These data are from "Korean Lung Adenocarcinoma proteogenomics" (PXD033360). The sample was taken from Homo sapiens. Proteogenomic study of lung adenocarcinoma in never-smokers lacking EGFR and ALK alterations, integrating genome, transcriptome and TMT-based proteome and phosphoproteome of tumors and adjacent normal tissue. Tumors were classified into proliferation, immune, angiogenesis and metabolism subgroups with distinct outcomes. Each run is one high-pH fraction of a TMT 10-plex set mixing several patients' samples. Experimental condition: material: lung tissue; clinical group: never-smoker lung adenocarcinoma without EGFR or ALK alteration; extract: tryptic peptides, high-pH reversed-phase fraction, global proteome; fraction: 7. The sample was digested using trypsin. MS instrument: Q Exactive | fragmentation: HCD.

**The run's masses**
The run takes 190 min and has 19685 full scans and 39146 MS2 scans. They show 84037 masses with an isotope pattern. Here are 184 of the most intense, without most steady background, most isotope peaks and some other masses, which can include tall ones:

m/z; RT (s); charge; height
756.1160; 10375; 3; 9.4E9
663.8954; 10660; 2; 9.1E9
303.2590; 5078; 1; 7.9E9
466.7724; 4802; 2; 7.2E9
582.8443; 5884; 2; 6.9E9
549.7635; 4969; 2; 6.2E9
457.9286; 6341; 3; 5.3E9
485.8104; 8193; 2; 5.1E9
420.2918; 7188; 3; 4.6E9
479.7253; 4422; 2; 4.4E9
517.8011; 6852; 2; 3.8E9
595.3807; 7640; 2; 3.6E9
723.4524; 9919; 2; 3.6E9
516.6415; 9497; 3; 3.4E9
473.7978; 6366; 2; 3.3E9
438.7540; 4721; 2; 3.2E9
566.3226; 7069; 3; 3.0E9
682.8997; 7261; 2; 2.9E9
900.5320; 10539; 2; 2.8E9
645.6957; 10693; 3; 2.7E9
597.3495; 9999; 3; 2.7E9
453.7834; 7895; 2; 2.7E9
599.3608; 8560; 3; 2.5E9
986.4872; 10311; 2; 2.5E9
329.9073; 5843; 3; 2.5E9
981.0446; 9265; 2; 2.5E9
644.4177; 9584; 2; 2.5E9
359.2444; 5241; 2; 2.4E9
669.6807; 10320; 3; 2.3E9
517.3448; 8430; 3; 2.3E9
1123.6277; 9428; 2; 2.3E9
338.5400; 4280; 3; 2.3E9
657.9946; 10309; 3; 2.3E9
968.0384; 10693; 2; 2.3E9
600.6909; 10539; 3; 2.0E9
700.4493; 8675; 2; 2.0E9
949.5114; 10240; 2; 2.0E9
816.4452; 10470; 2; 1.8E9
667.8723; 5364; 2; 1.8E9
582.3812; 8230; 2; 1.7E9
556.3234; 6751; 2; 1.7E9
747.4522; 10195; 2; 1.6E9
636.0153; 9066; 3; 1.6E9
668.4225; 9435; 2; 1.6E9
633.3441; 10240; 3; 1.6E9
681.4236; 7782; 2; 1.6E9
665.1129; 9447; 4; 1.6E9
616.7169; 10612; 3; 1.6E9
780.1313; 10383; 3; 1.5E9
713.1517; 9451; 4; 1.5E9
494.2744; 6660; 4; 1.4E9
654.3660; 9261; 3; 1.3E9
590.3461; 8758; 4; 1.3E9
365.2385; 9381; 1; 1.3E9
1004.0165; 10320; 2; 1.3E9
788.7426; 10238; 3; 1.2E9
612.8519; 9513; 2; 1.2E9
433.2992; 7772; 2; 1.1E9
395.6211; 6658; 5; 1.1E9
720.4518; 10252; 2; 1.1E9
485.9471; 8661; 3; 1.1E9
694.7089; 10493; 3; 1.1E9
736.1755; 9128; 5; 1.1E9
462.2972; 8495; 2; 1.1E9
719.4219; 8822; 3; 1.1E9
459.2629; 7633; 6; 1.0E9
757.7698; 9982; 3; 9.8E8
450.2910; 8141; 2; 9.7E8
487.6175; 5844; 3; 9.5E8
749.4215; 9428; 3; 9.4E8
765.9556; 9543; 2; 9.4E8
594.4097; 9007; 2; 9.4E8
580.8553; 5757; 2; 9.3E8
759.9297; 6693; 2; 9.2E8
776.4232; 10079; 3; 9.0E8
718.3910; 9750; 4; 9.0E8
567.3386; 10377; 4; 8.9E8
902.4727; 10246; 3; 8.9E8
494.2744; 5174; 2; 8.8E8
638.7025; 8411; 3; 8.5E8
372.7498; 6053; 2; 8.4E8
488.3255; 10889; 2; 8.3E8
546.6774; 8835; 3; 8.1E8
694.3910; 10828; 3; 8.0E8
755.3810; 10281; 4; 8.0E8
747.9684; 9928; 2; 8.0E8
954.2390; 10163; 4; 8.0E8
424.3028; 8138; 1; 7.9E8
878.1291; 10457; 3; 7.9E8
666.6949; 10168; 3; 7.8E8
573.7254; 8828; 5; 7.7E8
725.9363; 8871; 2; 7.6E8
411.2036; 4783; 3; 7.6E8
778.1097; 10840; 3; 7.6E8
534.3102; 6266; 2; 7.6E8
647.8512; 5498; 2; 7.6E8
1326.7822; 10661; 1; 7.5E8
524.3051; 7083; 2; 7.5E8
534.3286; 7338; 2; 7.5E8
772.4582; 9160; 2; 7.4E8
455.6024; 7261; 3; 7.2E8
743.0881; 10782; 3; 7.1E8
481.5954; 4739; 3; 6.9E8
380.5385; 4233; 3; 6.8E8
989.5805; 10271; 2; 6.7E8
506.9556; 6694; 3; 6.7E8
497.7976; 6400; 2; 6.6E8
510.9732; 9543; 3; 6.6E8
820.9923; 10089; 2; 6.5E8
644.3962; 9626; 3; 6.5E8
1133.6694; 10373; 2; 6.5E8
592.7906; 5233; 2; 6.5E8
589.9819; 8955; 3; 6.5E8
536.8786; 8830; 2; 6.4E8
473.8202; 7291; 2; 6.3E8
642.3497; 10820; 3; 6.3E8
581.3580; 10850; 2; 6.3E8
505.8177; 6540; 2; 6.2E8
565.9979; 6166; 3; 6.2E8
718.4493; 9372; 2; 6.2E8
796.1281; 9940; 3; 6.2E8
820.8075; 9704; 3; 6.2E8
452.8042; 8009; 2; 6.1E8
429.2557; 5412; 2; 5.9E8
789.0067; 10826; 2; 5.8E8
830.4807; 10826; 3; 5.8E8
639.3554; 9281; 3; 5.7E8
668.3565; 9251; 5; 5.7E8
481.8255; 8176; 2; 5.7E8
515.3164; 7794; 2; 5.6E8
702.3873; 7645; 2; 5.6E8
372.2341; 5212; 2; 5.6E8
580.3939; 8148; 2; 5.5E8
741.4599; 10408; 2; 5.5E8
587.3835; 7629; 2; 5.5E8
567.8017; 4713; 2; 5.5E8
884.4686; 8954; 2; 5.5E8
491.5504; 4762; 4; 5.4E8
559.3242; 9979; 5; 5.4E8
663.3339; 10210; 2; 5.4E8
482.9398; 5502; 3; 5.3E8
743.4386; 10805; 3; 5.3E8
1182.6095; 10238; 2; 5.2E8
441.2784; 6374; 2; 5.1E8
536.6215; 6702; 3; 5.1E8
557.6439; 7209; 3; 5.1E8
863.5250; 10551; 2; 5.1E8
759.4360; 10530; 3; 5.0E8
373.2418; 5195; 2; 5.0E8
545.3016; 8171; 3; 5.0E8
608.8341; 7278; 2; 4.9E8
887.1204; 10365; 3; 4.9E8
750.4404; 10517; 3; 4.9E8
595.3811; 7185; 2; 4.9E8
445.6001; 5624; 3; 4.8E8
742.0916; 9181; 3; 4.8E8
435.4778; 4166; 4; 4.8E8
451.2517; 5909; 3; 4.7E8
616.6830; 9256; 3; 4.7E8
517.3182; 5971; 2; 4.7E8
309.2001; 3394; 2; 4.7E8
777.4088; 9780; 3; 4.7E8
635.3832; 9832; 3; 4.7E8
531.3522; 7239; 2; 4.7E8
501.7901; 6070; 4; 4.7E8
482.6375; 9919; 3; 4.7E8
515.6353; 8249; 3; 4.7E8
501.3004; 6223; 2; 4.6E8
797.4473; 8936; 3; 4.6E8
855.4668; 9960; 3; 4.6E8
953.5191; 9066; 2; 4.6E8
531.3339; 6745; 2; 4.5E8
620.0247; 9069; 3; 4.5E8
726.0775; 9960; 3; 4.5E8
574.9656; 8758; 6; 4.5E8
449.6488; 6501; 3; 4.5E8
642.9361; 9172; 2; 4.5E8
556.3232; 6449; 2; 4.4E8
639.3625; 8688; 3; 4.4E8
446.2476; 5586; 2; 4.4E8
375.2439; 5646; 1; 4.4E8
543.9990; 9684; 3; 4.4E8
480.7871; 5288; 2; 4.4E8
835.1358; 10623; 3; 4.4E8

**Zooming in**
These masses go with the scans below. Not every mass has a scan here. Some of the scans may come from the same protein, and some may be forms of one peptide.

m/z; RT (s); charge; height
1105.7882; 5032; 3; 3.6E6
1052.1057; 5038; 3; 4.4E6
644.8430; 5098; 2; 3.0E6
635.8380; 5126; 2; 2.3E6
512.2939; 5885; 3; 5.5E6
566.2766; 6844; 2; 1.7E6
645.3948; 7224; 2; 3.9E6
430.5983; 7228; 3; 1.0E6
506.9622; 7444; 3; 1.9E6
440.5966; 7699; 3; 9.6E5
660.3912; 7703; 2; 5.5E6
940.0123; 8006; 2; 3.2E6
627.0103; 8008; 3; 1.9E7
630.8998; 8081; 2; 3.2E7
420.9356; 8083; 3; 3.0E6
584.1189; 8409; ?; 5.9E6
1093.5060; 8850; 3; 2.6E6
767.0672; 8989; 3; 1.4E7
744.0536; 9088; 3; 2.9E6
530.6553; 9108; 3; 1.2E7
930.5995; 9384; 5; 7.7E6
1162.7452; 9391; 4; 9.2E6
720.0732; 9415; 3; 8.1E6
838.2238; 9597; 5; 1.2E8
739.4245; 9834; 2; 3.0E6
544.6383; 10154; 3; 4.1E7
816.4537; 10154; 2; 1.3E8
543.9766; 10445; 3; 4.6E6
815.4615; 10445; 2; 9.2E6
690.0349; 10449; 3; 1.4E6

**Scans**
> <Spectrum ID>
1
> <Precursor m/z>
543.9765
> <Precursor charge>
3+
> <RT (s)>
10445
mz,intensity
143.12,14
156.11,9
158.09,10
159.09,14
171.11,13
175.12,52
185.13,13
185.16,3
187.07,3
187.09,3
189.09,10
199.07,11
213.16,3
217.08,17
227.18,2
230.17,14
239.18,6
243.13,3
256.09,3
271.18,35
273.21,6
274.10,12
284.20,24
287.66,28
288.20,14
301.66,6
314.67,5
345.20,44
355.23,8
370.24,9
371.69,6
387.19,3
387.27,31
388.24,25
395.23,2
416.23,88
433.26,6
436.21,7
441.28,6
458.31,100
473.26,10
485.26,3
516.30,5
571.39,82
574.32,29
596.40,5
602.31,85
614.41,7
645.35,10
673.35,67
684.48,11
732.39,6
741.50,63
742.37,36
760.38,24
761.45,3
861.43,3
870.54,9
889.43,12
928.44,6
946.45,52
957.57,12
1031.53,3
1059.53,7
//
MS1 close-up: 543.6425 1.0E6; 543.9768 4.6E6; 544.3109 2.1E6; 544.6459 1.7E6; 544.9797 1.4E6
Call: (tmt)-DAWASEGLLAVLR, firm, 99%
Protein: RCC1 domain-containing protein 1 (RCCD1, A6NED2)
Assigned peaks:
m/z 458.31: y4
m/z 416.23: b2
m/z 602.31: b3
m/z 571.39: y5
m/z 673.35: b4
m/z 741.50: y7
m/z 175.12: y1
m/z 946.45: b7
m/z 345.20: b1
m/z 742.37: b5-18
m/z 271.18: y2-17
m/z 387.27: y3
m/z 574.32: a3
m/z 388.24: a2
m/z 284.20: internal-GLL
m/z 760.38: b5
m/z 217.08: internal-SE
m/z 230.17: tag ion
m/z 288.20: y2
m/z 143.12: internal-GL-28
m/z 159.09: imm W
m/z 185.13: internal-LA
m/z 171.11: internal-GL
m/z 889.43: b6
m/z 274.10: internal-SEG
m/z 957.57: y9
m/z 199.07: internal-SE-18
m/z 684.48: y6
m/z 158.09: y1-17
m/z 645.35: a4
m/z 189.09: internal-SE-28
m/z 870.54: y8
m/z 370.24: y3-17
m/z 355.23: internal-GLLA
m/z 1059.53: b8
m/z 928.44: b7-18
m/z 732.39: a5
m/z 441.28: y4-17
m/z 213.16: internal-VL
m/z 861.43: a6
m/z 387.19: internal-SEGL
m/z 256.09: internal-SEG-18
m/z 185.16: internal-VL-28
m/z 1031.53: a8
m/z 187.07: internal-EG
m/z 227.18: internal-LL

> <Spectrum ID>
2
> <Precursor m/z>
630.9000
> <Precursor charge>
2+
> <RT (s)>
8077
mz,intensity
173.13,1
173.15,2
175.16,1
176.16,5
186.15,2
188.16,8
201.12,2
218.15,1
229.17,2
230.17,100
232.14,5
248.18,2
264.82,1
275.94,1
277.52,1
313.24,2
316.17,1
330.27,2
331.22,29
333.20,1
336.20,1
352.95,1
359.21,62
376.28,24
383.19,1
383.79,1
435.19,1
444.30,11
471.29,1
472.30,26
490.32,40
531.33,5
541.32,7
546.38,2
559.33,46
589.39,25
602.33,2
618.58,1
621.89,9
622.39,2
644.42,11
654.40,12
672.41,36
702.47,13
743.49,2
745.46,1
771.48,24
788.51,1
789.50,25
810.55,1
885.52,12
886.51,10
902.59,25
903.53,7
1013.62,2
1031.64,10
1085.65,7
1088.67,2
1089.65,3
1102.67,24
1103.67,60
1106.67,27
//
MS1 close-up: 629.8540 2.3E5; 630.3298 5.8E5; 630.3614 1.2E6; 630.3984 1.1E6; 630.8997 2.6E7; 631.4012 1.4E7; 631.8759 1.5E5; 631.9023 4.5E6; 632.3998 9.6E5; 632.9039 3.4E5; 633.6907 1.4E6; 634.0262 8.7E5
Call: (tmt)-ELSLVNK(tmt), firm, 99%
Protein: LIM domain and actin-binding protein 1 (LIMA1, Q9UHB6)
Assigned peaks:
m/z 230.17: tag ion
m/z 359.21: b1
m/z 559.33: b3
m/z 490.32: y2
m/z 672.41: b4
m/z 331.22: a1
m/z 472.30: b2
m/z 789.50: y5
m/z 902.59: y6
m/z 589.39: y3
m/z 771.48: b5
m/z 376.28: y1
m/z 702.47: y4
m/z 654.40: b4-18
m/z 885.52: b6
m/z 444.30: a2
m/z 644.42: a4
m/z 621.89: precursor-18^2
m/z 541.32: b3-18
m/z 531.33: a3
m/z 743.49: a5
m/z 622.39: precursor-17^2
m/z 201.12: internal-LS
m/z 173.13: internal-LS-28

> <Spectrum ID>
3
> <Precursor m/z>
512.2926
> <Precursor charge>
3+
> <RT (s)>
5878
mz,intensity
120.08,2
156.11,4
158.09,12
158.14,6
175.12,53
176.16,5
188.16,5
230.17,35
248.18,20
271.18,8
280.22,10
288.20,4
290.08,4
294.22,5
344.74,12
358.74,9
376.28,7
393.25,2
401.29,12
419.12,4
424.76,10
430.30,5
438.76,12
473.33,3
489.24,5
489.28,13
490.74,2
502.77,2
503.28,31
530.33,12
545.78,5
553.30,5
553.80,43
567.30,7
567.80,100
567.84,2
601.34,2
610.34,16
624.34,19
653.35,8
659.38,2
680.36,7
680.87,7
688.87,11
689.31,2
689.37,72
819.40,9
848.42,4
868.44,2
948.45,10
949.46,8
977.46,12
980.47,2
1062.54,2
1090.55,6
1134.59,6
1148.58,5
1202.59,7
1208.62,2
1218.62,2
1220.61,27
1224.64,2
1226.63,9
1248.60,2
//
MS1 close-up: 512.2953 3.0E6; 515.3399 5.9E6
Call: (tmt)-K(tmt)EC(cam)EEIIR, firm, 99%
Protein: Fibrinogen beta chain (FGB, P02675)
Assigned peaks:
m/z 567.80: b5^2
m/z 175.12: y1
m/z 230.17: tag ion
m/z 503.28: b4^2
m/z 624.34: b6^2
m/z 530.33: y4
m/z 438.76: b3^2
m/z 401.29: y3
m/z 158.09: y1-17
m/z 948.45: y7
m/z 358.74: b2^2
m/z 819.40: y6
m/z 271.18: y2-17
m/z 1134.59: b5
m/z 294.22: b1^2
m/z 290.08: internal-EC(cam)
m/z 419.12: internal-EC(cam)E
m/z 288.20: y2
m/z 659.38: y5

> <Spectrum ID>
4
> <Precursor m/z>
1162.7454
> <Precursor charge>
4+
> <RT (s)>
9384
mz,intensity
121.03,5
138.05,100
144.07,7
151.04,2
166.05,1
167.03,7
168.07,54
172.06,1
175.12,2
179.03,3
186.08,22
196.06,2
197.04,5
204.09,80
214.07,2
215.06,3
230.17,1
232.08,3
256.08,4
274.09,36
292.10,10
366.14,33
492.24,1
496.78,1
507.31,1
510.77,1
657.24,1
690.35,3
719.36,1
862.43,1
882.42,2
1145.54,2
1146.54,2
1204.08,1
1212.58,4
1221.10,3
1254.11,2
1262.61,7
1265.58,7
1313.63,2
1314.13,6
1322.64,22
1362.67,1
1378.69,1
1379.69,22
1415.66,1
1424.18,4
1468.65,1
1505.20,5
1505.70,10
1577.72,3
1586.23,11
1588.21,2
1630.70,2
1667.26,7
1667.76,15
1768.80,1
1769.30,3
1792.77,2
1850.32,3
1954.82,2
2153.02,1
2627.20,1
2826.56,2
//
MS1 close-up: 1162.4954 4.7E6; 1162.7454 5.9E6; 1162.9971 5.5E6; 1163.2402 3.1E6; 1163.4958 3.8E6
Call: (tmt)-YRGTAGNALMDGASQLMGEN(HexNAc4Hex5NeuAc2)R picked at isotope +2, good, 90%
Protein: Fibrinogen beta chain (FGB, P02675)
Assigned peaks:
m/z 138.05: HexNAc fragment
m/z 204.09: HexNAc
m/z 168.07: HexNAc-2H2O
m/z 274.09: NeuAc-H2O
m/z 366.14: HexHexNAc
m/z 186.08: HexNAc-H2O
m/z 1322.64: Y1^2
m/z 1379.69: b11
m/z 1667.76: Y5^2 iso1
m/z 1586.23: Y4^2
m/z 292.10: NeuAc
m/z 1505.70: Y3^2 iso1
m/z 144.07: HexNAc fragment
m/z 1667.26: Y5^2
m/z 1505.20: Y3^2
m/z 1424.18: Y2^2
m/z 690.35: b11^2
m/z 1221.10: Y0^2
m/z 175.12: y1
m/z 1362.67: b11-17
m/z 657.24: HexHexNAcNeuAc
m/z 230.17: tag ion
m/z 510.77: b8^2
m/z 2153.02: b19

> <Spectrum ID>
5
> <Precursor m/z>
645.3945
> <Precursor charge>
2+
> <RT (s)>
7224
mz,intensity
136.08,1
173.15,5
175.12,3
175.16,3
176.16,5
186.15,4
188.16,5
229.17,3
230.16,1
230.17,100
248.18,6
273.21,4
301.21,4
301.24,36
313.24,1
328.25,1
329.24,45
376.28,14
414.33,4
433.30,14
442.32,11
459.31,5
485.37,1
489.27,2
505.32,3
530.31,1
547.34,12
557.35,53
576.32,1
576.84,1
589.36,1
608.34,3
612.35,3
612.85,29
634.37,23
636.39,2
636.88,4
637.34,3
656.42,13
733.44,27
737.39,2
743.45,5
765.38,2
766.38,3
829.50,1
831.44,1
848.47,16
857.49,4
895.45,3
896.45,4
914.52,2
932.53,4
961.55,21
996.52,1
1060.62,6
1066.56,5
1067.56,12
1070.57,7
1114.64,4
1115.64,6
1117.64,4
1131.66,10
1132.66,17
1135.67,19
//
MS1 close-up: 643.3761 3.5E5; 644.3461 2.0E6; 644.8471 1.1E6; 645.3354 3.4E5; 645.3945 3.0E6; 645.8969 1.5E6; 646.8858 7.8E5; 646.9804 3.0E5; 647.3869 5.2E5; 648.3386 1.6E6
Call: (tmt)-VIDVSNGK(tmt), firm, 99%
Protein: Quinone oxidoreductase-like protein 1 (CRYZL1, O95825)
Assigned peaks:
m/z 230.17: tag ion
m/z 557.35: b3
m/z 329.24: b1
m/z 301.24: a1
m/z 733.44: y5
m/z 634.37: y4
m/z 961.55: y7
m/z 848.47: y6
m/z 376.28: y1
m/z 433.30: y2
m/z 656.42: b4
m/z 547.34: y3
m/z 442.32: b2
m/z 743.45: b5
m/z 636.88: precursor-17^2
m/z 857.49: b6
m/z 414.33: a2
m/z 914.52: b7
m/z 636.39: precursor-18^2
m/z 530.31: y3-17
m/z 829.50: a6
m/z 831.44: y6-17

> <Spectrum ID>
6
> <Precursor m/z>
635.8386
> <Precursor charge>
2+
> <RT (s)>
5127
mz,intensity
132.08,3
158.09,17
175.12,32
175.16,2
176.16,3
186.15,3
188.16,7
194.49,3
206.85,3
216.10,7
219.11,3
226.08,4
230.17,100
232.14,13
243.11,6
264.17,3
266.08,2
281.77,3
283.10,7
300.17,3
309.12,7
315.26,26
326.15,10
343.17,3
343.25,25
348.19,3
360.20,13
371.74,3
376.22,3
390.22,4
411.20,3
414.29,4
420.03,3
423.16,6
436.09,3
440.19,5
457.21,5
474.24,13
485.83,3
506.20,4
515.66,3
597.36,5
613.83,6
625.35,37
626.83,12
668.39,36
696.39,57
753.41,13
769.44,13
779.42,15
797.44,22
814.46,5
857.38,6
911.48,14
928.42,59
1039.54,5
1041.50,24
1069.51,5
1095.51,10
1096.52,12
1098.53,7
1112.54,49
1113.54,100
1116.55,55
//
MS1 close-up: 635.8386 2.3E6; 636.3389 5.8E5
Call: (tmt)-LAD(-h2o)GGATNQGR, good, 90%
Protein: Galectin-3-binding protein (LGALS3BP, Q08380)
Assigned peaks:
m/z 230.17: tag ion
m/z 928.42: y10
m/z 696.39: b6
m/z 625.35: b5
m/z 668.39: a6
m/z 175.12: y1
m/z 315.26: a1
m/z 343.25: b1
m/z 797.44: b7
m/z 158.09: y1-17
m/z 779.42: b7-18
m/z 911.48: b8
m/z 474.24: y4
m/z 769.44: a7
m/z 232.14: y2
m/z 360.20: y3
m/z 626.83: precursor-18^2
m/z 216.10: internal-TN
m/z 283.10: internal-AD(-h2o)GG
m/z 857.38: y9
m/z 243.11: internal-NQ
m/z 457.21: y4-17
m/z 597.36: a5
m/z 1039.54: b9
m/z 414.29: b2
m/z 226.08: internal-AD(-h2o)G
m/z 343.17: y3-17

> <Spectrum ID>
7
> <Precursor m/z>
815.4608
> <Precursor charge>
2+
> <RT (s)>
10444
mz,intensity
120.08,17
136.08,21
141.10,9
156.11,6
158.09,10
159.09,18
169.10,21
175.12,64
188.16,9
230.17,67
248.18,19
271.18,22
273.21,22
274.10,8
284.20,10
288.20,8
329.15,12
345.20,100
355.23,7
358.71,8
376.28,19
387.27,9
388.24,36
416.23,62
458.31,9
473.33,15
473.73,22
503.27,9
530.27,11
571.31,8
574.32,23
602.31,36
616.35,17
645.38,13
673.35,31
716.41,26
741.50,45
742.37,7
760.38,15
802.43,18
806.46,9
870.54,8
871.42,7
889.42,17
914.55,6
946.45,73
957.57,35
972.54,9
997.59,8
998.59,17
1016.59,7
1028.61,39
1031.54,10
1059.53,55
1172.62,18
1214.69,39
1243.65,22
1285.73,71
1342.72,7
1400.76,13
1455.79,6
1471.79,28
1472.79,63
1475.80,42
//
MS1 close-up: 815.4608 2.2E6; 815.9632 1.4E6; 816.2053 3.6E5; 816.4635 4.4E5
The same neutral mass as scan 1, in a different charge state and at about the same time. The peaks in common include scan 1's b8, y1, y2, y3, y4, y7, y8 and y9.
Call: (tmt)-DAWASEGLLAVLR, firm, 99%
Protein: RCC1 domain-containing protein 1 (RCCD1, A6NED2)
Assigned peaks:
m/z 345.20: b1
m/z 946.45: b7
m/z 1285.73: y12
m/z 230.17: tag ion
m/z 175.12: y1
m/z 416.23: b2
m/z 1059.53: b8
m/z 741.50: y7
m/z 1028.61: y10
m/z 1214.69: y11
m/z 602.31: b3
m/z 388.24: a2
m/z 957.57: y9
m/z 673.35: b4
m/z 574.32: a3
m/z 1243.65: b10
m/z 271.18: y2-17
m/z 1172.62: b9
m/z 159.09: imm W
m/z 889.42: b6
m/z 760.38: b5
m/z 284.20: internal-GLL
m/z 158.09: y1-17
m/z 1031.54: a8
m/z 387.27: y3
m/z 806.46: precursor-18^2
m/z 458.31: y4
m/z 288.20: y2
m/z 870.54: y8
m/z 274.10: internal-SEG
m/z 355.23: internal-GLLA
m/z 742.37: b5-18
m/z 1342.72: b11
m/z 871.42: b6-18

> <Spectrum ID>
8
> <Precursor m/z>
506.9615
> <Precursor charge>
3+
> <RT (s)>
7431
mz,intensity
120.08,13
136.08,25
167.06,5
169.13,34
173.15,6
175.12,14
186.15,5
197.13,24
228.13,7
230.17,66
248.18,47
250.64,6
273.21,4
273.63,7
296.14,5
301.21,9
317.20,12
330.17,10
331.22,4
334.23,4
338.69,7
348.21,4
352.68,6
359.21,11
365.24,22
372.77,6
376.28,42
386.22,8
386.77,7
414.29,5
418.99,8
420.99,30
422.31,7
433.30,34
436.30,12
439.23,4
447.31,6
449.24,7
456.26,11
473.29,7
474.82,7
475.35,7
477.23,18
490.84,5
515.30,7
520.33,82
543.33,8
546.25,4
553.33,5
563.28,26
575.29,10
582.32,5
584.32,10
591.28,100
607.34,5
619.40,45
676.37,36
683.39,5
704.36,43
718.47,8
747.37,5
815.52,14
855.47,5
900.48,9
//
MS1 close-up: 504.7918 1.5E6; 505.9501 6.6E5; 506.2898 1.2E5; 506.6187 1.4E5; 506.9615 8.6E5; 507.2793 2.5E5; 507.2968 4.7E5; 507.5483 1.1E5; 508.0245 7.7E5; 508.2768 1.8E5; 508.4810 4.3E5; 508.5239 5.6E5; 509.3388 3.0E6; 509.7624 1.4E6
Call: (tmt)-SC(cam)NIPVVSGK(tmt), firm, 99%
Protein: Fibrinogen beta chain (FGB, P02675)
Assigned peaks:
m/z 591.28: b3
m/z 520.33: y3
m/z 230.17: tag ion
m/z 619.40: y4
m/z 704.36: b4
m/z 376.28: y1
m/z 676.37: a4
m/z 169.13: internal-PV-28
m/z 433.30: y2
m/z 563.28: a3
m/z 197.13: internal-PV
m/z 477.23: b2
m/z 815.52: y6
m/z 317.20: b1
m/z 900.48: b6
m/z 718.47: y5
m/z 449.24: a2

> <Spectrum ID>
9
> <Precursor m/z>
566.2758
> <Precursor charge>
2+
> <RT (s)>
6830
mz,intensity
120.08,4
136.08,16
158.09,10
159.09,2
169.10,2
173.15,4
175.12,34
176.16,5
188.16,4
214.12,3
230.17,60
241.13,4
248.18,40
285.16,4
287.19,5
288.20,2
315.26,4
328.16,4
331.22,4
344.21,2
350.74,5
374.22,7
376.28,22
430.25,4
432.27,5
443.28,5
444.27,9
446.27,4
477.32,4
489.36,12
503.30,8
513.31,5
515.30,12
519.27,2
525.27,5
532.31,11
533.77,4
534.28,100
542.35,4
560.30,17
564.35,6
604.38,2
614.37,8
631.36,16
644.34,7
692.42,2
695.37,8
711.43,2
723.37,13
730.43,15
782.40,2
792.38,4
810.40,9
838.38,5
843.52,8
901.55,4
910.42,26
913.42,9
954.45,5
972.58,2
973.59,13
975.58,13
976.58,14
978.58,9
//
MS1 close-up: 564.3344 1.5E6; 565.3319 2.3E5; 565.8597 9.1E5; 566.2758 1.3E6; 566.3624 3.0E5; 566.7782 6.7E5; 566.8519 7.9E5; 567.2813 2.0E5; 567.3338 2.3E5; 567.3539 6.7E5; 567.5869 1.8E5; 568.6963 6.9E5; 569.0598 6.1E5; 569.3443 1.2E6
Call: (tmt)-GSWYSM(ox)R, firm, 98%
Protein: Fibrinogen beta chain (FGB, P02675)
Assigned peaks:
m/z 534.28: precursor-64^2
m/z 230.17: tag ion
m/z 175.12: y1
m/z 560.30: b3
m/z 136.08: imm Y
m/z 723.37: b4
m/z 532.31: a3
m/z 158.09: y1-17
m/z 810.40: b5
m/z 695.37: a4
m/z 374.22: b2
m/z 287.19: b1
m/z 792.38: b5-18
m/z 159.09: imm W
m/z 782.40: a5

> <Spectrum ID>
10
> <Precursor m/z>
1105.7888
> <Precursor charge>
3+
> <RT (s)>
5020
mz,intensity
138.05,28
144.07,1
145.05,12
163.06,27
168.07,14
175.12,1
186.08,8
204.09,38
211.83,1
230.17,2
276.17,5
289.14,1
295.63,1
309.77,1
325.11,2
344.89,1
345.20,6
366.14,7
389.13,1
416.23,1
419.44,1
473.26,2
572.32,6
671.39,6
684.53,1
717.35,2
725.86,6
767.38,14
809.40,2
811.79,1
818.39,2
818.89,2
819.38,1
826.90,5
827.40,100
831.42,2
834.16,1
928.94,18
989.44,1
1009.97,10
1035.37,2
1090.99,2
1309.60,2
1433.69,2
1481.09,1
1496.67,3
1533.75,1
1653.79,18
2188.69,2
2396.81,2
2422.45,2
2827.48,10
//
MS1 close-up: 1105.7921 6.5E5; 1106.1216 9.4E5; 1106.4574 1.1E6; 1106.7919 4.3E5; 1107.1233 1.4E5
Call: (tmt)-DAGVVC(cam)TN(HexNAc2Hex9)ETR, good, 90%
Protein: Galectin-3-binding protein (LGALS3BP, Q08380)
Assigned peaks:
m/z 827.40: Y1^2
m/z 204.09: HexNAc
m/z 138.05: HexNAc fragment
m/z 1653.79: Y1
m/z 928.94: Y2^2
m/z 168.07: HexNAc-2H2O
m/z 1009.97: Y3^2
m/z 186.08: HexNAc-H2O
m/z 366.14: HexHexNAc
m/z 345.20: b1
m/z 671.39: b5
m/z 725.86: Y0^2
m/z 572.32: b4
m/z 276.17: y2
m/z 473.26: b3
m/z 1090.99: Y4^2
m/z 831.42: b6
m/z 230.17: tag ion
m/z 416.23: b2
m/z 144.07: HexNAc fragment
m/z 175.12: y1

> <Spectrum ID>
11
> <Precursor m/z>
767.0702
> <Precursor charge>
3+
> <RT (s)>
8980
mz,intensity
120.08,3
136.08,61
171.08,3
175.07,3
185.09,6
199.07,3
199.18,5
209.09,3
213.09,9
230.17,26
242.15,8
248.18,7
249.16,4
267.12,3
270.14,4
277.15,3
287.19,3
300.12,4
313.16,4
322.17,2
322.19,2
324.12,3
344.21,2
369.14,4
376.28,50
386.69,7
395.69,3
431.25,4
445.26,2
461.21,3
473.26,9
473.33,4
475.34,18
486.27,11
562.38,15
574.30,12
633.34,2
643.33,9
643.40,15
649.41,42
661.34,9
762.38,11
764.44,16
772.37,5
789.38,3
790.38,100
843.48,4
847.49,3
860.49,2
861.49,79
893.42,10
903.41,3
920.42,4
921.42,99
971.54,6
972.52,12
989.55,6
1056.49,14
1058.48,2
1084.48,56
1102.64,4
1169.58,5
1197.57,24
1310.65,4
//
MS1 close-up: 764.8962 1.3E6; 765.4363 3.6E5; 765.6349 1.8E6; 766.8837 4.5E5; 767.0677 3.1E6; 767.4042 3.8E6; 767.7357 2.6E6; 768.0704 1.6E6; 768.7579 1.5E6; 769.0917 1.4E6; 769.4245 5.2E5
Call: (tmt)-GGETSEMYLIQPDSSVK(tmt), firm, 99%
Protein: Fibrinogen beta chain (FGB, P02675)
Assigned peaks:
m/z 790.38: b6
m/z 921.42: b7
m/z 861.49: y6
m/z 136.08: imm Y
m/z 1084.48: b8
m/z 376.28: y1
m/z 649.41: y4
m/z 230.17: tag ion
m/z 1197.57: b9
m/z 475.34: y2
m/z 764.44: y5
m/z 562.38: y3
m/z 1056.49: a8
m/z 972.52: y7-17
m/z 574.30: b4
m/z 762.38: a6
m/z 486.27: y7-18^2
m/z 893.42: a7
m/z 473.26: b3
m/z 213.09: internal-PD
m/z 661.34: b5
m/z 643.33: b5-18
m/z 242.15: internal-IQ
m/z 971.54: y7-18
m/z 185.09: internal-PD-28
m/z 989.55: y7
m/z 772.37: b6-18
m/z 1169.58: a9
m/z 249.16: internal-YL-28
m/z 300.12: internal-PDS
m/z 1102.64: y8
m/z 431.25: y6^2
m/z 843.48: y6-18
m/z 1310.65: b10
m/z 277.15: internal-YL
m/z 903.41: b7-18
m/z 175.07: internal-SS
m/z 287.19: b1
m/z 445.26: a3
m/z 344.21: b2
m/z 633.34: a5

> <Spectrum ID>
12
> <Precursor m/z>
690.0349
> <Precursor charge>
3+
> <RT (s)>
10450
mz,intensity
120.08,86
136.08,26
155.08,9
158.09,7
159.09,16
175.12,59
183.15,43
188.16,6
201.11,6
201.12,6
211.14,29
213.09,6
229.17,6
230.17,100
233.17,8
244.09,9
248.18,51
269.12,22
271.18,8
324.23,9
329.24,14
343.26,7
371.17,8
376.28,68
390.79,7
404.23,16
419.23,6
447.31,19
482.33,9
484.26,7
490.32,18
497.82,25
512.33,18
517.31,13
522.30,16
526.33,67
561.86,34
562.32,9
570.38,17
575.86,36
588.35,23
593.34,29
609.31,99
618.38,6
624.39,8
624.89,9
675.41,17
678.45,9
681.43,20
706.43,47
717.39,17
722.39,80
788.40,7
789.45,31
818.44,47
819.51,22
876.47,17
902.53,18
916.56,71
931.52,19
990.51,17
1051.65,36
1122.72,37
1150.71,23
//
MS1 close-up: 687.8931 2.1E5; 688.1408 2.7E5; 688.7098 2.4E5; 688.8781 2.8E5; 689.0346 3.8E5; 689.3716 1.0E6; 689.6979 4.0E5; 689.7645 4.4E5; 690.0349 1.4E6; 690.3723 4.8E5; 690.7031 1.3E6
Call: (tmt)-TYDLPGNFLTQ(deam)ALTQR, firm, 99%
Protein: E3 UFM1-protein ligase 1 (UFL1, O94874)
Assigned peaks:
m/z 230.17: tag ion
m/z 609.31: b3
m/z 120.08: imm F
m/z 722.39: b4
m/z 175.12: y1
m/z 818.44: y7
m/z 136.08: imm Y
m/z 588.35: y5
m/z 269.12: internal-PGN
m/z 931.52: y8
m/z 717.39: y6
m/z 990.51: b7
m/z 876.47: b6
m/z 404.23: y3
m/z 517.31: y4
m/z 158.09: y1-17

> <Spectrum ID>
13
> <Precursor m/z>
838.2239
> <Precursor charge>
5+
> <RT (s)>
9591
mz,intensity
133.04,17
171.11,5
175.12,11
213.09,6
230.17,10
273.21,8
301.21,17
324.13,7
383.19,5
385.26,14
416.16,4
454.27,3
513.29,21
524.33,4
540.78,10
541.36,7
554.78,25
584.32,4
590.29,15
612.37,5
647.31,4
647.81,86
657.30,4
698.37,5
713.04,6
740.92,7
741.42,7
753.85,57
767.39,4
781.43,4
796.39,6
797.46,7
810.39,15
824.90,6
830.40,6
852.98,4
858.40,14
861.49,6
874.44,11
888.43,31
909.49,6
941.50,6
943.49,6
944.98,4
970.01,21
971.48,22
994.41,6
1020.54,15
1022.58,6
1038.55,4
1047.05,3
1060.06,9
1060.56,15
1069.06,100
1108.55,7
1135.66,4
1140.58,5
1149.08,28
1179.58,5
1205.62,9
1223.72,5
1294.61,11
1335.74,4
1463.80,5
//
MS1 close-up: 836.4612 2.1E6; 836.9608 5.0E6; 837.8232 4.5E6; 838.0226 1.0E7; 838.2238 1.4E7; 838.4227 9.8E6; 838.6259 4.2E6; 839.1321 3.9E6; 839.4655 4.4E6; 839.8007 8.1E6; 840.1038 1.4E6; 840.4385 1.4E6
Call: (tmt)-APDAGGC(cam)LHADPDLGVLC(cam)PTGC(cam)QLQEALLQQERPIR picked at isotope +2, firm, 99%
Protein: Fibrinogen beta chain (FGB, P02675)
Assigned peaks:
m/z 1069.06: y18^2
m/z 647.81: b11^2
m/z 753.85: b13^2
m/z 888.43: b16^2
m/z 1149.08: y19^2
m/z 554.78: b9^2
m/z 971.48: b8
m/z 513.29: b3
m/z 970.01: y16^2
m/z 133.04: imm C(cam)
m/z 301.21: b1
m/z 1060.56: y18-17^2
m/z 590.29: b10^2
m/z 810.39: b14^2
m/z 1020.54: y17^2
m/z 858.40: b7
m/z 385.26: y3
m/z 1294.61: b11
m/z 175.12: y1
m/z 230.17: tag ion
m/z 1205.62: y20^2
m/z 1060.06: y18-18^2
m/z 273.21: a1
m/z 324.13: internal-HAD
m/z 541.36: y4
m/z 797.46: y13^2
m/z 1108.55: b9
m/z 741.42: y12^2 iso1
m/z 740.92: y12^2
m/z 713.04: y18^3
m/z 213.09: internal-PD
m/z 943.49: a8
m/z 941.50: y15^2
m/z 1022.58: y8-17
m/z 909.49: y7-17
m/z 861.49: y14^2
m/z 830.40: a7
m/z 171.11: internal-LG
m/z 1179.58: b10
m/z 1463.80: y12-17
m/z 1140.58: y19-17^2
m/z 383.19: internal-PDLG
m/z 1223.72: y10
m/z 612.37: y10^2
m/z 698.37: b6
m/z 944.98: b17^2
m/z 781.43: y6-17
m/z 852.98: y14-17^2
m/z 1335.74: y11-17
m/z 1135.66: y9-17
m/z 584.32: b4
m/z 416.16: internal-C(cam)PTG
m/z 524.33: y4-17
m/z 657.30: internal-PTGC(cam)QL

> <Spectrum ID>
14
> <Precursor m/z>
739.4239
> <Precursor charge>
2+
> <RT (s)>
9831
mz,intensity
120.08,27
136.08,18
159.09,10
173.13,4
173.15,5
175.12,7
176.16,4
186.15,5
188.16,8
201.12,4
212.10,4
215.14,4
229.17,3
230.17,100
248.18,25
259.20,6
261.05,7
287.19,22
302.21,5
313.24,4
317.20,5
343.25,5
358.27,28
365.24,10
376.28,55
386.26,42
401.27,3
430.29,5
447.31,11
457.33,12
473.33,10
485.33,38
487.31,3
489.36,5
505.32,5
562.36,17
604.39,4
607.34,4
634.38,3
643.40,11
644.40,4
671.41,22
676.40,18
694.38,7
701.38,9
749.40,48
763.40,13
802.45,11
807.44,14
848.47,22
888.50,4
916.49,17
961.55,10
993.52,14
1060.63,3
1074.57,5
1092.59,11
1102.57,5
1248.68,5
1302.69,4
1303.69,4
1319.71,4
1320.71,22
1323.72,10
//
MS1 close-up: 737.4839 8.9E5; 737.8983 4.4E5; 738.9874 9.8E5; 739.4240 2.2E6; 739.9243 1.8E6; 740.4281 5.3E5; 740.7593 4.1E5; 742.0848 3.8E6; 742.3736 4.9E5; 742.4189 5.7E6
Call: (tmt)-GVVWMNWK(tmt), firm, 99%
Protein: Fibrinogen beta chain (FGB, P02675)
Assigned peaks:
m/z 230.17: tag ion
m/z 376.28: y1
m/z 386.26: b2
m/z 485.33: b3
m/z 358.27: a2
m/z 287.19: b1
m/z 671.41: b4
m/z 676.40: y3
m/z 916.49: b6
m/z 562.36: y2
m/z 993.52: y5
m/z 807.44: y4
m/z 457.33: a3
m/z 802.45: b5
m/z 1092.59: y6
m/z 159.09: imm W
m/z 259.20: a1
m/z 1074.57: a7
m/z 1102.57: b7
m/z 888.50: a6

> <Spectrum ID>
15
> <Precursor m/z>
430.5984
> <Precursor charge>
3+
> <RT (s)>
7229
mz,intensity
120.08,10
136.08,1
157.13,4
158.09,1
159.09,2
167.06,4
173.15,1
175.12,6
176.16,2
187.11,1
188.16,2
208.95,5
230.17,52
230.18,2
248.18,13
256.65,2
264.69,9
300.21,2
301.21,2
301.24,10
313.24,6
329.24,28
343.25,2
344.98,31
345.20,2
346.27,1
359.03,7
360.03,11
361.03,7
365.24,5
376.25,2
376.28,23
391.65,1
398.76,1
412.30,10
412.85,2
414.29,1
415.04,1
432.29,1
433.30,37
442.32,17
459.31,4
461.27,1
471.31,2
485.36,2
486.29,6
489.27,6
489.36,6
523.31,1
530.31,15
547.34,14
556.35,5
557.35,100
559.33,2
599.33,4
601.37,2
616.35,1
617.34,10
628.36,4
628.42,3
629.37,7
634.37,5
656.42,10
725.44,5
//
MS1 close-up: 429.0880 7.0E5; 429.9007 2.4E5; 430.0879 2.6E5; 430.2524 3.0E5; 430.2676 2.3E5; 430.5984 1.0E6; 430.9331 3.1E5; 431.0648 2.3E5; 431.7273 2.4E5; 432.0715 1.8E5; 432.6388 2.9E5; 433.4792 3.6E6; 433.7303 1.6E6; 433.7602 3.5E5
The same neutral mass as scan 5, in a different charge state and at about the same time. The peaks in common include scan 5's b1, b2, b3, b4, y1, y2, y3 and y4.
Call: (tmt)-VIDVSNGK(tmt), firm, 99%
Protein: Quinone oxidoreductase-like protein 1 (CRYZL1, O95825)
Assigned peaks:
m/z 557.35: b3
m/z 230.17: tag ion
m/z 433.30: y2
m/z 329.24: b1
m/z 376.28: y1
m/z 442.32: b2
m/z 530.31: y3-17
m/z 547.34: y3
m/z 301.24: a1
m/z 617.34: y4-17
m/z 656.42: b4
m/z 725.44: b5-18
m/z 634.37: y4
m/z 628.42: a4
m/z 187.11: internal-VS

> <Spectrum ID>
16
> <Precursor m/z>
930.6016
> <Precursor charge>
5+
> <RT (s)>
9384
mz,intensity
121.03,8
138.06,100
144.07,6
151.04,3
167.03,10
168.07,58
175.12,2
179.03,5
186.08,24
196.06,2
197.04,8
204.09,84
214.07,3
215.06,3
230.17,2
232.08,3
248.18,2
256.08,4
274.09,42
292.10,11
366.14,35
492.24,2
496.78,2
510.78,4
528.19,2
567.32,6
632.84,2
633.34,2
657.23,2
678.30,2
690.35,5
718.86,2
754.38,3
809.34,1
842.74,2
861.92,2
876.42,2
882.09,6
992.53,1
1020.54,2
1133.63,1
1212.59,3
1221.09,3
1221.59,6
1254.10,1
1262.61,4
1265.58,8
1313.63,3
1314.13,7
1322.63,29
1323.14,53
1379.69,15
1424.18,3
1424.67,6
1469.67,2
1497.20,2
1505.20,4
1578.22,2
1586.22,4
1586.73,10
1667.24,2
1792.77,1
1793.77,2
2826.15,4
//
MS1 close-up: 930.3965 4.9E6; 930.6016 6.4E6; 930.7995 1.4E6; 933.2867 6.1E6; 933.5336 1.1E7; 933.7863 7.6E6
Call: (tmt)-YRGTAGNALMDGASQLMGENR with an N-glycan of about 2206 Da, composition not settled, taking the precursor as the M+2 isotope peak, good, 90%
Protein: Fibrinogen beta chain (FGB, P02675)
Assigned peaks:
m/z 138.06: HexNAc fragment
m/z 204.09: HexNAc
m/z 168.07: HexNAc-2H2O
m/z 1323.14: Y1^2 iso1
m/z 274.09: NeuAc-H2O
m/z 366.14: HexHexNAc
m/z 1322.63: Y1^2
m/z 186.08: HexNAc-H2O
m/z 1379.69: b11
m/z 292.10: NeuAc
m/z 1586.73: Y4^2 iso1
m/z 1221.59: Y0^2 iso1
m/z 1424.67: Y2^2 iso1
m/z 882.09: Y1^3
m/z 567.32: b9^2
m/z 144.07: HexNAc fragment
m/z 690.35: b11^2
m/z 510.78: b8^2
m/z 1505.20: Y3^2
m/z 1586.22: Y4^2
m/z 1424.18: Y2^2
m/z 1221.09: Y0^2
m/z 754.38: b13^2
m/z 633.34: b10^2 iso1
m/z 175.12: y1
m/z 230.17: tag ion
m/z 632.84: b10^2
m/z 718.86: b12^2
m/z 1020.54: b8
m/z 861.92: b15^2
m/z 1667.24: Y5^2
m/z 657.23: HexHexNAcNeuAc
m/z 1497.20: Y2+Fuc^2
m/z 528.19: Hex2HexNAc
m/z 1133.63: b9

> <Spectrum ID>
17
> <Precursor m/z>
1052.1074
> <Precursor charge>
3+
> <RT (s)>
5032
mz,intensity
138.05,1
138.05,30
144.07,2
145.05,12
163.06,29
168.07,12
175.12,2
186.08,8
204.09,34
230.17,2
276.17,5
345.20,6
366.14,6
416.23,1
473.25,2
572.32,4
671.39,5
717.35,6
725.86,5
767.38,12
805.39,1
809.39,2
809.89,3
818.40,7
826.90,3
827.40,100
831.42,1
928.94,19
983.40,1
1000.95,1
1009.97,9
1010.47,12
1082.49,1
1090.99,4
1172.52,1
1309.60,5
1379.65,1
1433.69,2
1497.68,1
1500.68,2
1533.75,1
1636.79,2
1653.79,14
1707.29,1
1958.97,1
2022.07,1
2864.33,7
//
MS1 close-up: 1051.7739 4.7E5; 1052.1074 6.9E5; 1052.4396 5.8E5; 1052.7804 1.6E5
Call: (tmt)-DAGVVC(cam)TN(HexNAc2Hex8)ETR picked at isotope +1, good, 90%
Protein: Galectin-3-binding protein (LGALS3BP, Q08380)
Assigned peaks:
m/z 827.40: Y1^2
m/z 204.09: HexNAc
m/z 138.05: HexNAc fragment
m/z 928.94: Y2^2
m/z 1653.79: Y1
m/z 168.07: HexNAc-2H2O
m/z 1010.47: Y3^2 iso1
m/z 1009.97: Y3^2
m/z 186.08: HexNAc-H2O
m/z 345.20: b1
m/z 366.14: HexHexNAc
m/z 725.86: Y0^2
m/z 671.39: b5
m/z 276.17: y2
m/z 572.32: b4
m/z 1090.99: Y4^2
m/z 230.17: tag ion
m/z 175.12: y1
m/z 473.25: b3
m/z 144.07: HexNAc fragment
m/z 831.42: b6
m/z 416.23: b2

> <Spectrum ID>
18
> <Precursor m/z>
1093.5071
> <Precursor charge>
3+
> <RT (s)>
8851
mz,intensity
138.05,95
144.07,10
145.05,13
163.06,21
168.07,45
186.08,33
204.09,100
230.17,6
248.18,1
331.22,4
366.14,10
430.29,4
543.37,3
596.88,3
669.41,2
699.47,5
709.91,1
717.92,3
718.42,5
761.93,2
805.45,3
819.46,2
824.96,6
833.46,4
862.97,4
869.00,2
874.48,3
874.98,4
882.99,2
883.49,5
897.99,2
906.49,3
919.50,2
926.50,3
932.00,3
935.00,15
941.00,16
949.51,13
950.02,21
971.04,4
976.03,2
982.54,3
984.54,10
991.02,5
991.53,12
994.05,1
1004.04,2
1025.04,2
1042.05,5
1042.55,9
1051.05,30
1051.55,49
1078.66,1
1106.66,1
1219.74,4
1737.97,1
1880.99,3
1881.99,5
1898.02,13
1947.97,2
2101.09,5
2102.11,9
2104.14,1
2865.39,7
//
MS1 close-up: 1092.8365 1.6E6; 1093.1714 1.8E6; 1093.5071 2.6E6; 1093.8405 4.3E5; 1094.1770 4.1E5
Call: (tmt)-TVIRPFYLTN(HexNAc2Hex6)SSGVD picked at isotope +2, good, 90%
Protein: Galectin-3-binding protein (LGALS3BP, Q08380)
Assigned peaks:
m/z 204.09: HexNAc
m/z 138.05: HexNAc fragment
m/z 1051.55: Y1^2 iso1
m/z 168.07: HexNAc-2H2O
m/z 186.08: HexNAc-H2O
m/z 1051.05: Y1^2
m/z 950.02: Y0^2 iso1
m/z 1898.02: Y0
m/z 949.51: Y0^2
m/z 366.14: HexHexNAc
m/z 144.07: HexNAc fragment
m/z 2102.11: Y1 iso1
m/z 824.96: b13-17^2
m/z 230.17: tag ion
m/z 718.42: b10^2 iso1
m/z 699.47: b4
m/z 2101.09: Y1
m/z 883.49: b14^2 iso1
m/z 833.46: b13^2
m/z 430.29: b2
m/z 874.98: b14-17^2 iso1
m/z 331.22: b1
m/z 1219.74: b8
m/z 874.48: b14-17^2
m/z 543.37: b3
m/z 717.92: b10^2
m/z 882.99: b14^2
m/z 1106.66: b7
m/z 1078.66: a7

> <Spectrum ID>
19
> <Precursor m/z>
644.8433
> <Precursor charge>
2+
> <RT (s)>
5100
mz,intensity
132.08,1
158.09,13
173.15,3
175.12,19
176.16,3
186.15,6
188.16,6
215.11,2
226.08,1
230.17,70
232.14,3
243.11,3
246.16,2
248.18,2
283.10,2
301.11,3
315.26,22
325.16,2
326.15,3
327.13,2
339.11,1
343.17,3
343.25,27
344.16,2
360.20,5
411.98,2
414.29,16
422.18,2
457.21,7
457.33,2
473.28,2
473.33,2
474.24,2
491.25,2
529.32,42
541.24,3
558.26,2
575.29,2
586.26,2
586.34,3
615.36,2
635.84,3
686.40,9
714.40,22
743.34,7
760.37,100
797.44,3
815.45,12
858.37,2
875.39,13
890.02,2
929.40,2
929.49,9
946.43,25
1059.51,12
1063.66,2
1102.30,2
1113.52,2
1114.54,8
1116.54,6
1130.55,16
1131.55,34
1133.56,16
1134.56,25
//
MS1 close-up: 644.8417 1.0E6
Against scan 6, the neutral mass is about 18.01 Da heavier. Recurring here: that scan's b1, b2, y1, y2, y3 and y4. Shifted by that mass: that scan's b6 to 714.40, b7 to 815.45, b8 to 929.49, y9 to 875.39, y10 to 946.43.
Call: (tmt)-LADGGATNQGR, firm, 99%
Protein: Galectin-3-binding protein (LGALS3BP, Q08380)
Assigned peaks:
m/z 760.37: y8
m/z 230.17: tag ion
m/z 529.32: b3
m/z 343.25: b1
m/z 946.43: y10
m/z 315.26: a1
m/z 714.40: b6
m/z 175.12: y1
m/z 414.29: b2
m/z 875.39: y9
m/z 158.09: y1-17
m/z 815.45: b7
m/z 929.49: b8
m/z 686.40: a6
m/z 743.34: y8-17
m/z 457.21: y4-17
m/z 360.20: y3
m/z 586.34: b4
m/z 326.15: internal-TNQ-18
m/z 797.44: b7-18
m/z 243.11: internal-NQ
m/z 232.14: y2
m/z 635.84: precursor-18^2
m/z 343.17: y3-17
m/z 301.11: internal-ADGG
m/z 344.16: internal-TNQ
m/z 215.11: y2-17
m/z 558.26: y5-17
m/z 929.40: y10-17
m/z 858.37: y9-17
m/z 474.24: y4
m/z 575.29: y5

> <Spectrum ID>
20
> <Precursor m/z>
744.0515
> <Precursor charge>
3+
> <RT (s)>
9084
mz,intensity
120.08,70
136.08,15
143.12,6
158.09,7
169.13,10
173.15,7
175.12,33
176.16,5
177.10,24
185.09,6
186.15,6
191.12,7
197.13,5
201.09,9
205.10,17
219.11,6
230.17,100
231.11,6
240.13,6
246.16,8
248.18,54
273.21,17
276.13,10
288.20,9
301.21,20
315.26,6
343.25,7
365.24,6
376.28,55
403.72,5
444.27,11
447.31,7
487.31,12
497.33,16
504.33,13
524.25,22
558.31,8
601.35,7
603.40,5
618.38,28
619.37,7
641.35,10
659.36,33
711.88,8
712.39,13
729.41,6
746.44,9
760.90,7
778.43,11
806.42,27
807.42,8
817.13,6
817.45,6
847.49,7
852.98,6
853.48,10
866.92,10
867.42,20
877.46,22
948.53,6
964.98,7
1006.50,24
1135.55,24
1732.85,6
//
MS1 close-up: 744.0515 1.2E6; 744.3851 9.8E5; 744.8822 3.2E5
Call: (tmt)-VDNTFAEEFTTQNQK(tmt), firm, 99%
Protein: LIM domain and actin-binding protein 1 (LIMA1, Q9UHB6)
Assigned peaks:
m/z 230.17: tag ion
m/z 120.08: imm F
m/z 376.28: y1
m/z 659.36: b4
m/z 618.38: y3
m/z 806.42: b5
m/z 1135.55: b8
m/z 1006.50: b7
m/z 877.46: b6
m/z 504.33: y2
m/z 487.31: y2-17
m/z 778.43: a5
m/z 444.27: b2
m/z 641.35: b4-18
m/z 746.44: y4
m/z 558.31: b3
m/z 601.35: y3-17
m/z 847.49: y5
m/z 729.41: y4-17
m/z 948.53: y6

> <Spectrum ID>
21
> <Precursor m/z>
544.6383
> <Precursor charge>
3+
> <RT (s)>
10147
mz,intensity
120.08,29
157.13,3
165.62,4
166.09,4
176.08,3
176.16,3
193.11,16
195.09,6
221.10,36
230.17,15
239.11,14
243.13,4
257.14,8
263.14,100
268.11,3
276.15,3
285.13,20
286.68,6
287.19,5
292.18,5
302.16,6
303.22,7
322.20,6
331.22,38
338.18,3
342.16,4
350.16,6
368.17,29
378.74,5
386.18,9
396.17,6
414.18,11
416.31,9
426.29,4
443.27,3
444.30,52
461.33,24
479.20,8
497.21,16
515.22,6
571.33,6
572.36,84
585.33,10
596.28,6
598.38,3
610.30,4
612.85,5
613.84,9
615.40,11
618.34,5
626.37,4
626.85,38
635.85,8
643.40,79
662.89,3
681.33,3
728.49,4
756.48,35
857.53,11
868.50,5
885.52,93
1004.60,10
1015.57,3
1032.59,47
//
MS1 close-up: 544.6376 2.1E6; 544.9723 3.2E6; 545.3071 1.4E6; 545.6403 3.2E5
Call: (tmt)-TLQALEFHTVPF, firm, 99%
Protein: Galectin-3-binding protein (LGALS3BP, Q08380)
Assigned peaks:
m/z 263.14: y2
m/z 885.52: b6
m/z 572.36: b3
m/z 643.40: b4
m/z 444.30: b2
m/z 1032.59: b7
m/z 626.85: b9-18^2
m/z 331.22: b1
m/z 221.10: internal-HT-18
m/z 756.48: b5
m/z 368.17: internal-FHT-18
m/z 120.08: imm F
m/z 285.13: internal-FH
m/z 230.17: tag ion
m/z 239.11: internal-HT
m/z 615.40: a4
m/z 414.18: internal-EFH
m/z 857.53: a6
m/z 585.33: b8^2
m/z 1004.60: a7
m/z 416.31: a2
m/z 386.18: internal-FHT
m/z 257.14: internal-FH-28
m/z 635.85: b9^2
m/z 303.22: a1
m/z 396.17: internal-EFH-18
m/z 515.22: internal-EFHT
m/z 868.50: b6-17
m/z 626.37: b4-17
m/z 243.13: internal-LE
m/z 728.49: a5
m/z 426.29: b2-18
m/z 166.09: y1
m/z 338.18: internal-HTV
m/z 1015.57: b7-17

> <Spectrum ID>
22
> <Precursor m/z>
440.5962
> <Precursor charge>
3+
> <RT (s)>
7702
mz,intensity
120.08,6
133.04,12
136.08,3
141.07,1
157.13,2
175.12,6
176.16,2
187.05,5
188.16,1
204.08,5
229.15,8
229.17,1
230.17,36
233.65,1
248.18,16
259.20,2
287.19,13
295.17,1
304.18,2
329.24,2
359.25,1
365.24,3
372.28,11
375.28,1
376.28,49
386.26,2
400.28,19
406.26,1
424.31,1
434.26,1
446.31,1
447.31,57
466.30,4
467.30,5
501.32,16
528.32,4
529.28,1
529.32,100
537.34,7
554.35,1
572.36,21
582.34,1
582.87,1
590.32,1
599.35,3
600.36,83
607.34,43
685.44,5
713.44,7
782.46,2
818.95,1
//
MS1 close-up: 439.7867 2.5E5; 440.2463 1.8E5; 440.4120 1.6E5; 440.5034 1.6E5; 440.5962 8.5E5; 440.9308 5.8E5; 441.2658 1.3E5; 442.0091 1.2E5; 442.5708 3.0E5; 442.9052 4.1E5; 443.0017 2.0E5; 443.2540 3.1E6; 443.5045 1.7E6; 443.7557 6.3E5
Call: (tmt)-GLEAIC(cam)AK(tmt), firm, 99%
Protein: Delta(24)-sterol reductase (DHCR24, Q15392)
Assigned peaks:
m/z 529.32: b3
m/z 600.36: b4
m/z 447.31: y2
m/z 376.28: y1
m/z 607.34: y3
m/z 230.17: tag ion
m/z 572.36: a4
m/z 400.28: b2
m/z 501.32: a3
m/z 287.19: b1
m/z 133.04: imm C(cam)
m/z 372.28: a2
m/z 713.44: b5
m/z 685.44: a5
m/z 259.20: a1
m/z 304.18: y3^2
m/z 582.34: b4-18
m/z 590.32: y3-17
m/z 359.25: y1-17

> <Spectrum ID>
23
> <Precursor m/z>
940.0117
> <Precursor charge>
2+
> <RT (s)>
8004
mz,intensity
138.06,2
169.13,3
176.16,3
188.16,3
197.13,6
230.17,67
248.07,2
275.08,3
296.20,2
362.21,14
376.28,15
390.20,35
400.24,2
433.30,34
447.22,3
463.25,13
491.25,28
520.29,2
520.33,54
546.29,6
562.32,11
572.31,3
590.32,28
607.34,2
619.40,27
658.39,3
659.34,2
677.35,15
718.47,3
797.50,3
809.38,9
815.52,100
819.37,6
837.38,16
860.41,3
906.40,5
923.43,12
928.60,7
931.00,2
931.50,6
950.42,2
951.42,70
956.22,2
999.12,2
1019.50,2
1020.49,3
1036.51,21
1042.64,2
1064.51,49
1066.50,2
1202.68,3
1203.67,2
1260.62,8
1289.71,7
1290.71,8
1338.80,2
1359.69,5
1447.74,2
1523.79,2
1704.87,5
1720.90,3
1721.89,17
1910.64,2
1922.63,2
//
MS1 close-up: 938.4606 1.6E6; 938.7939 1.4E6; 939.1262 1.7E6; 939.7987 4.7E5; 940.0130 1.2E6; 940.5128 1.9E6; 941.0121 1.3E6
Against scan 8, this peptide measures about 360.15 Da heavier. Shared peaks include scan 8's y1, y2, y3, y4, y5 and y6. Shifted by that mass: scan 8's b1 to 677.35 (b4 here), b2 to 837.38 (b5 here), b3 to 951.42 (b6 here), b4 to 1064.51 (b7 here), b6 to 1260.62 (b9 here).
Call: (tmt)-C(cam)TVSC(cam)NIPVVSGK(tmt), firm, 99%
Protein: Fibrinogen beta chain (FGB, P02675)
Assigned peaks:
m/z 815.52: y6
m/z 951.42: b6
m/z 230.17: tag ion
m/z 520.33: y3
m/z 1064.51: b7
m/z 390.20: b1
m/z 433.30: y2
m/z 491.25: b2
m/z 590.32: b3
m/z 619.40: y4
m/z 1036.51: a7
m/z 837.38: b5
m/z 376.28: y1
m/z 677.35: b4
m/z 362.21: a1
m/z 463.25: a2
m/z 923.43: a6
m/z 562.32: a3
m/z 809.38: a5
m/z 1260.62: b9
m/z 1290.71: y10 iso1
m/z 1289.71: y10
m/z 928.60: y7
m/z 197.13: internal-PV
m/z 931.50: precursor-17^2
m/z 819.37: b5-18
m/z 1359.69: b10
m/z 572.31: b3-18
m/z 797.50: y6-18
m/z 169.13: internal-PV-28
m/z 718.47: y5
m/z 1202.68: y9
m/z 275.08: internal-C(cam)N
m/z 659.34: b4-18
m/z 1042.64: y8
m/z 931.00: precursor-18^2
m/z 248.07: internal-SC(cam)
m/z 296.20: internal-PVV

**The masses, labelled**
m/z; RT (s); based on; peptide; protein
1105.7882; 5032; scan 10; (tmt)-DAGVVC(cam)TN(HexNAc2Hex9)ETR; LGALS3BP
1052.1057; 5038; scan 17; (tmt)-DAGVVC(cam)TN(HexNAc2Hex8)ETR picked at isotope +1; LGALS3BP
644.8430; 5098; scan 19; (tmt)-LADGGATNQGR; LGALS3BP
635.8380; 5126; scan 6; (tmt)-LAD(-h2o)GGATNQGR; LGALS3BP
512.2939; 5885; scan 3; (tmt)-K(tmt)EC(cam)EEIIR; FGB
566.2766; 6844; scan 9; (tmt)-GSWYSM(ox)R; FGB
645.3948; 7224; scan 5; (tmt)-VIDVSNGK(tmt); CRYZL1
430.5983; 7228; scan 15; (tmt)-VIDVSNGK(tmt); CRYZL1
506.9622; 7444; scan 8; (tmt)-SC(cam)NIPVVSGK(tmt); FGB
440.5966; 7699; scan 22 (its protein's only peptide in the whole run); (tmt)-GLEAIC(cam)AK(tmt); DHCR24 (rests on one peptide)
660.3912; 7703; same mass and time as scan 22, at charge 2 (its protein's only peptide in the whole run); (tmt)-GLEAIC(cam)AK(tmt); DHCR24 (rests on one peptide)
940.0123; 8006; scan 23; (tmt)-C(cam)TVSC(cam)NIPVVSGK(tmt); FGB
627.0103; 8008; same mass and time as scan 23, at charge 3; (tmt)-C(cam)TVSC(cam)NIPVVSGK(tmt); FGB
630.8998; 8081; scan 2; (tmt)-ELSLVNK(tmt); LIMA1
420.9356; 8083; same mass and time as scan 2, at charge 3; (tmt)-ELSLVNK(tmt); LIMA1
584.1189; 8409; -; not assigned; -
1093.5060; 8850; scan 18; (tmt)-TVIRPFYLTN(HexNAc2Hex6)SSGVD picked at isotope +2; LGALS3BP
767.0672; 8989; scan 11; (tmt)-GGETSEMYLIQPDSSVK(tmt); FGB
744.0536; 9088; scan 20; (tmt)-VDNTFAEEFTTQNQK(tmt); LIMA1
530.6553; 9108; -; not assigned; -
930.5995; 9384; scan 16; (tmt)-YRGTAGNALMDGASQLMGENR with an N-glycan of about 2206 Da, composition not settled, taking the precursor as the M+2 isotope peak; FGB
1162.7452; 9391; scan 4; (tmt)-YRGTAGNALMDGASQLMGEN(HexNAc4Hex5NeuAc2)R picked at isotope +2; FGB
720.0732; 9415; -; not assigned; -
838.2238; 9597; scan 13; (tmt)-APDAGGC(cam)LHADPDLGVLC(cam)PTGC(cam)QLQEALLQQERPIR picked at isotope +2; FGB
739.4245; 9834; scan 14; (tmt)-GVVWMNWK(tmt); FGB
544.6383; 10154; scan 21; (tmt)-TLQALEFHTVPF; LGALS3BP
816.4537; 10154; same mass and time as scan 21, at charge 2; (tmt)-TLQALEFHTVPF; LGALS3BP
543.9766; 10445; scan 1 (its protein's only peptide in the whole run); (tmt)-DAWASEGLLAVLR; RCCD1 (rests on one peptide)
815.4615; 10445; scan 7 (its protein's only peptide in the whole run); (tmt)-DAWASEGLLAVLR; RCCD1 (rests on one peptide)
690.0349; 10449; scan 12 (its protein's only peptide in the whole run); (tmt)-TYDLPGNFLTQ(deam)ALTQR; UFL1 (rests on one peptide)

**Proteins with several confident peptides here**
- Scans 2 and 20: 2 peptides of LIM domain and actin-binding protein 1 (LIMA1, Q9UHB6). These scans cover residues 22-28 and 711-725 of its 759 residues.
- Scans 3, 4, 8, 9, 11, 13, 14, 16 and 23: 8 peptides of Fibrinogen beta chain (FGB, P02675). These scans cover residues 89-124, 227-246, 248-264, 375-395 and 464-478 of its 491 residues.
- Scans 6, 10, 17, 18, 19 and 21: 4 peptides of Galectin-3-binding protein (LGALS3BP, Q08380). These scans cover residues 26-36, 118-128, 377-388 and 571-585 of its 585 residues.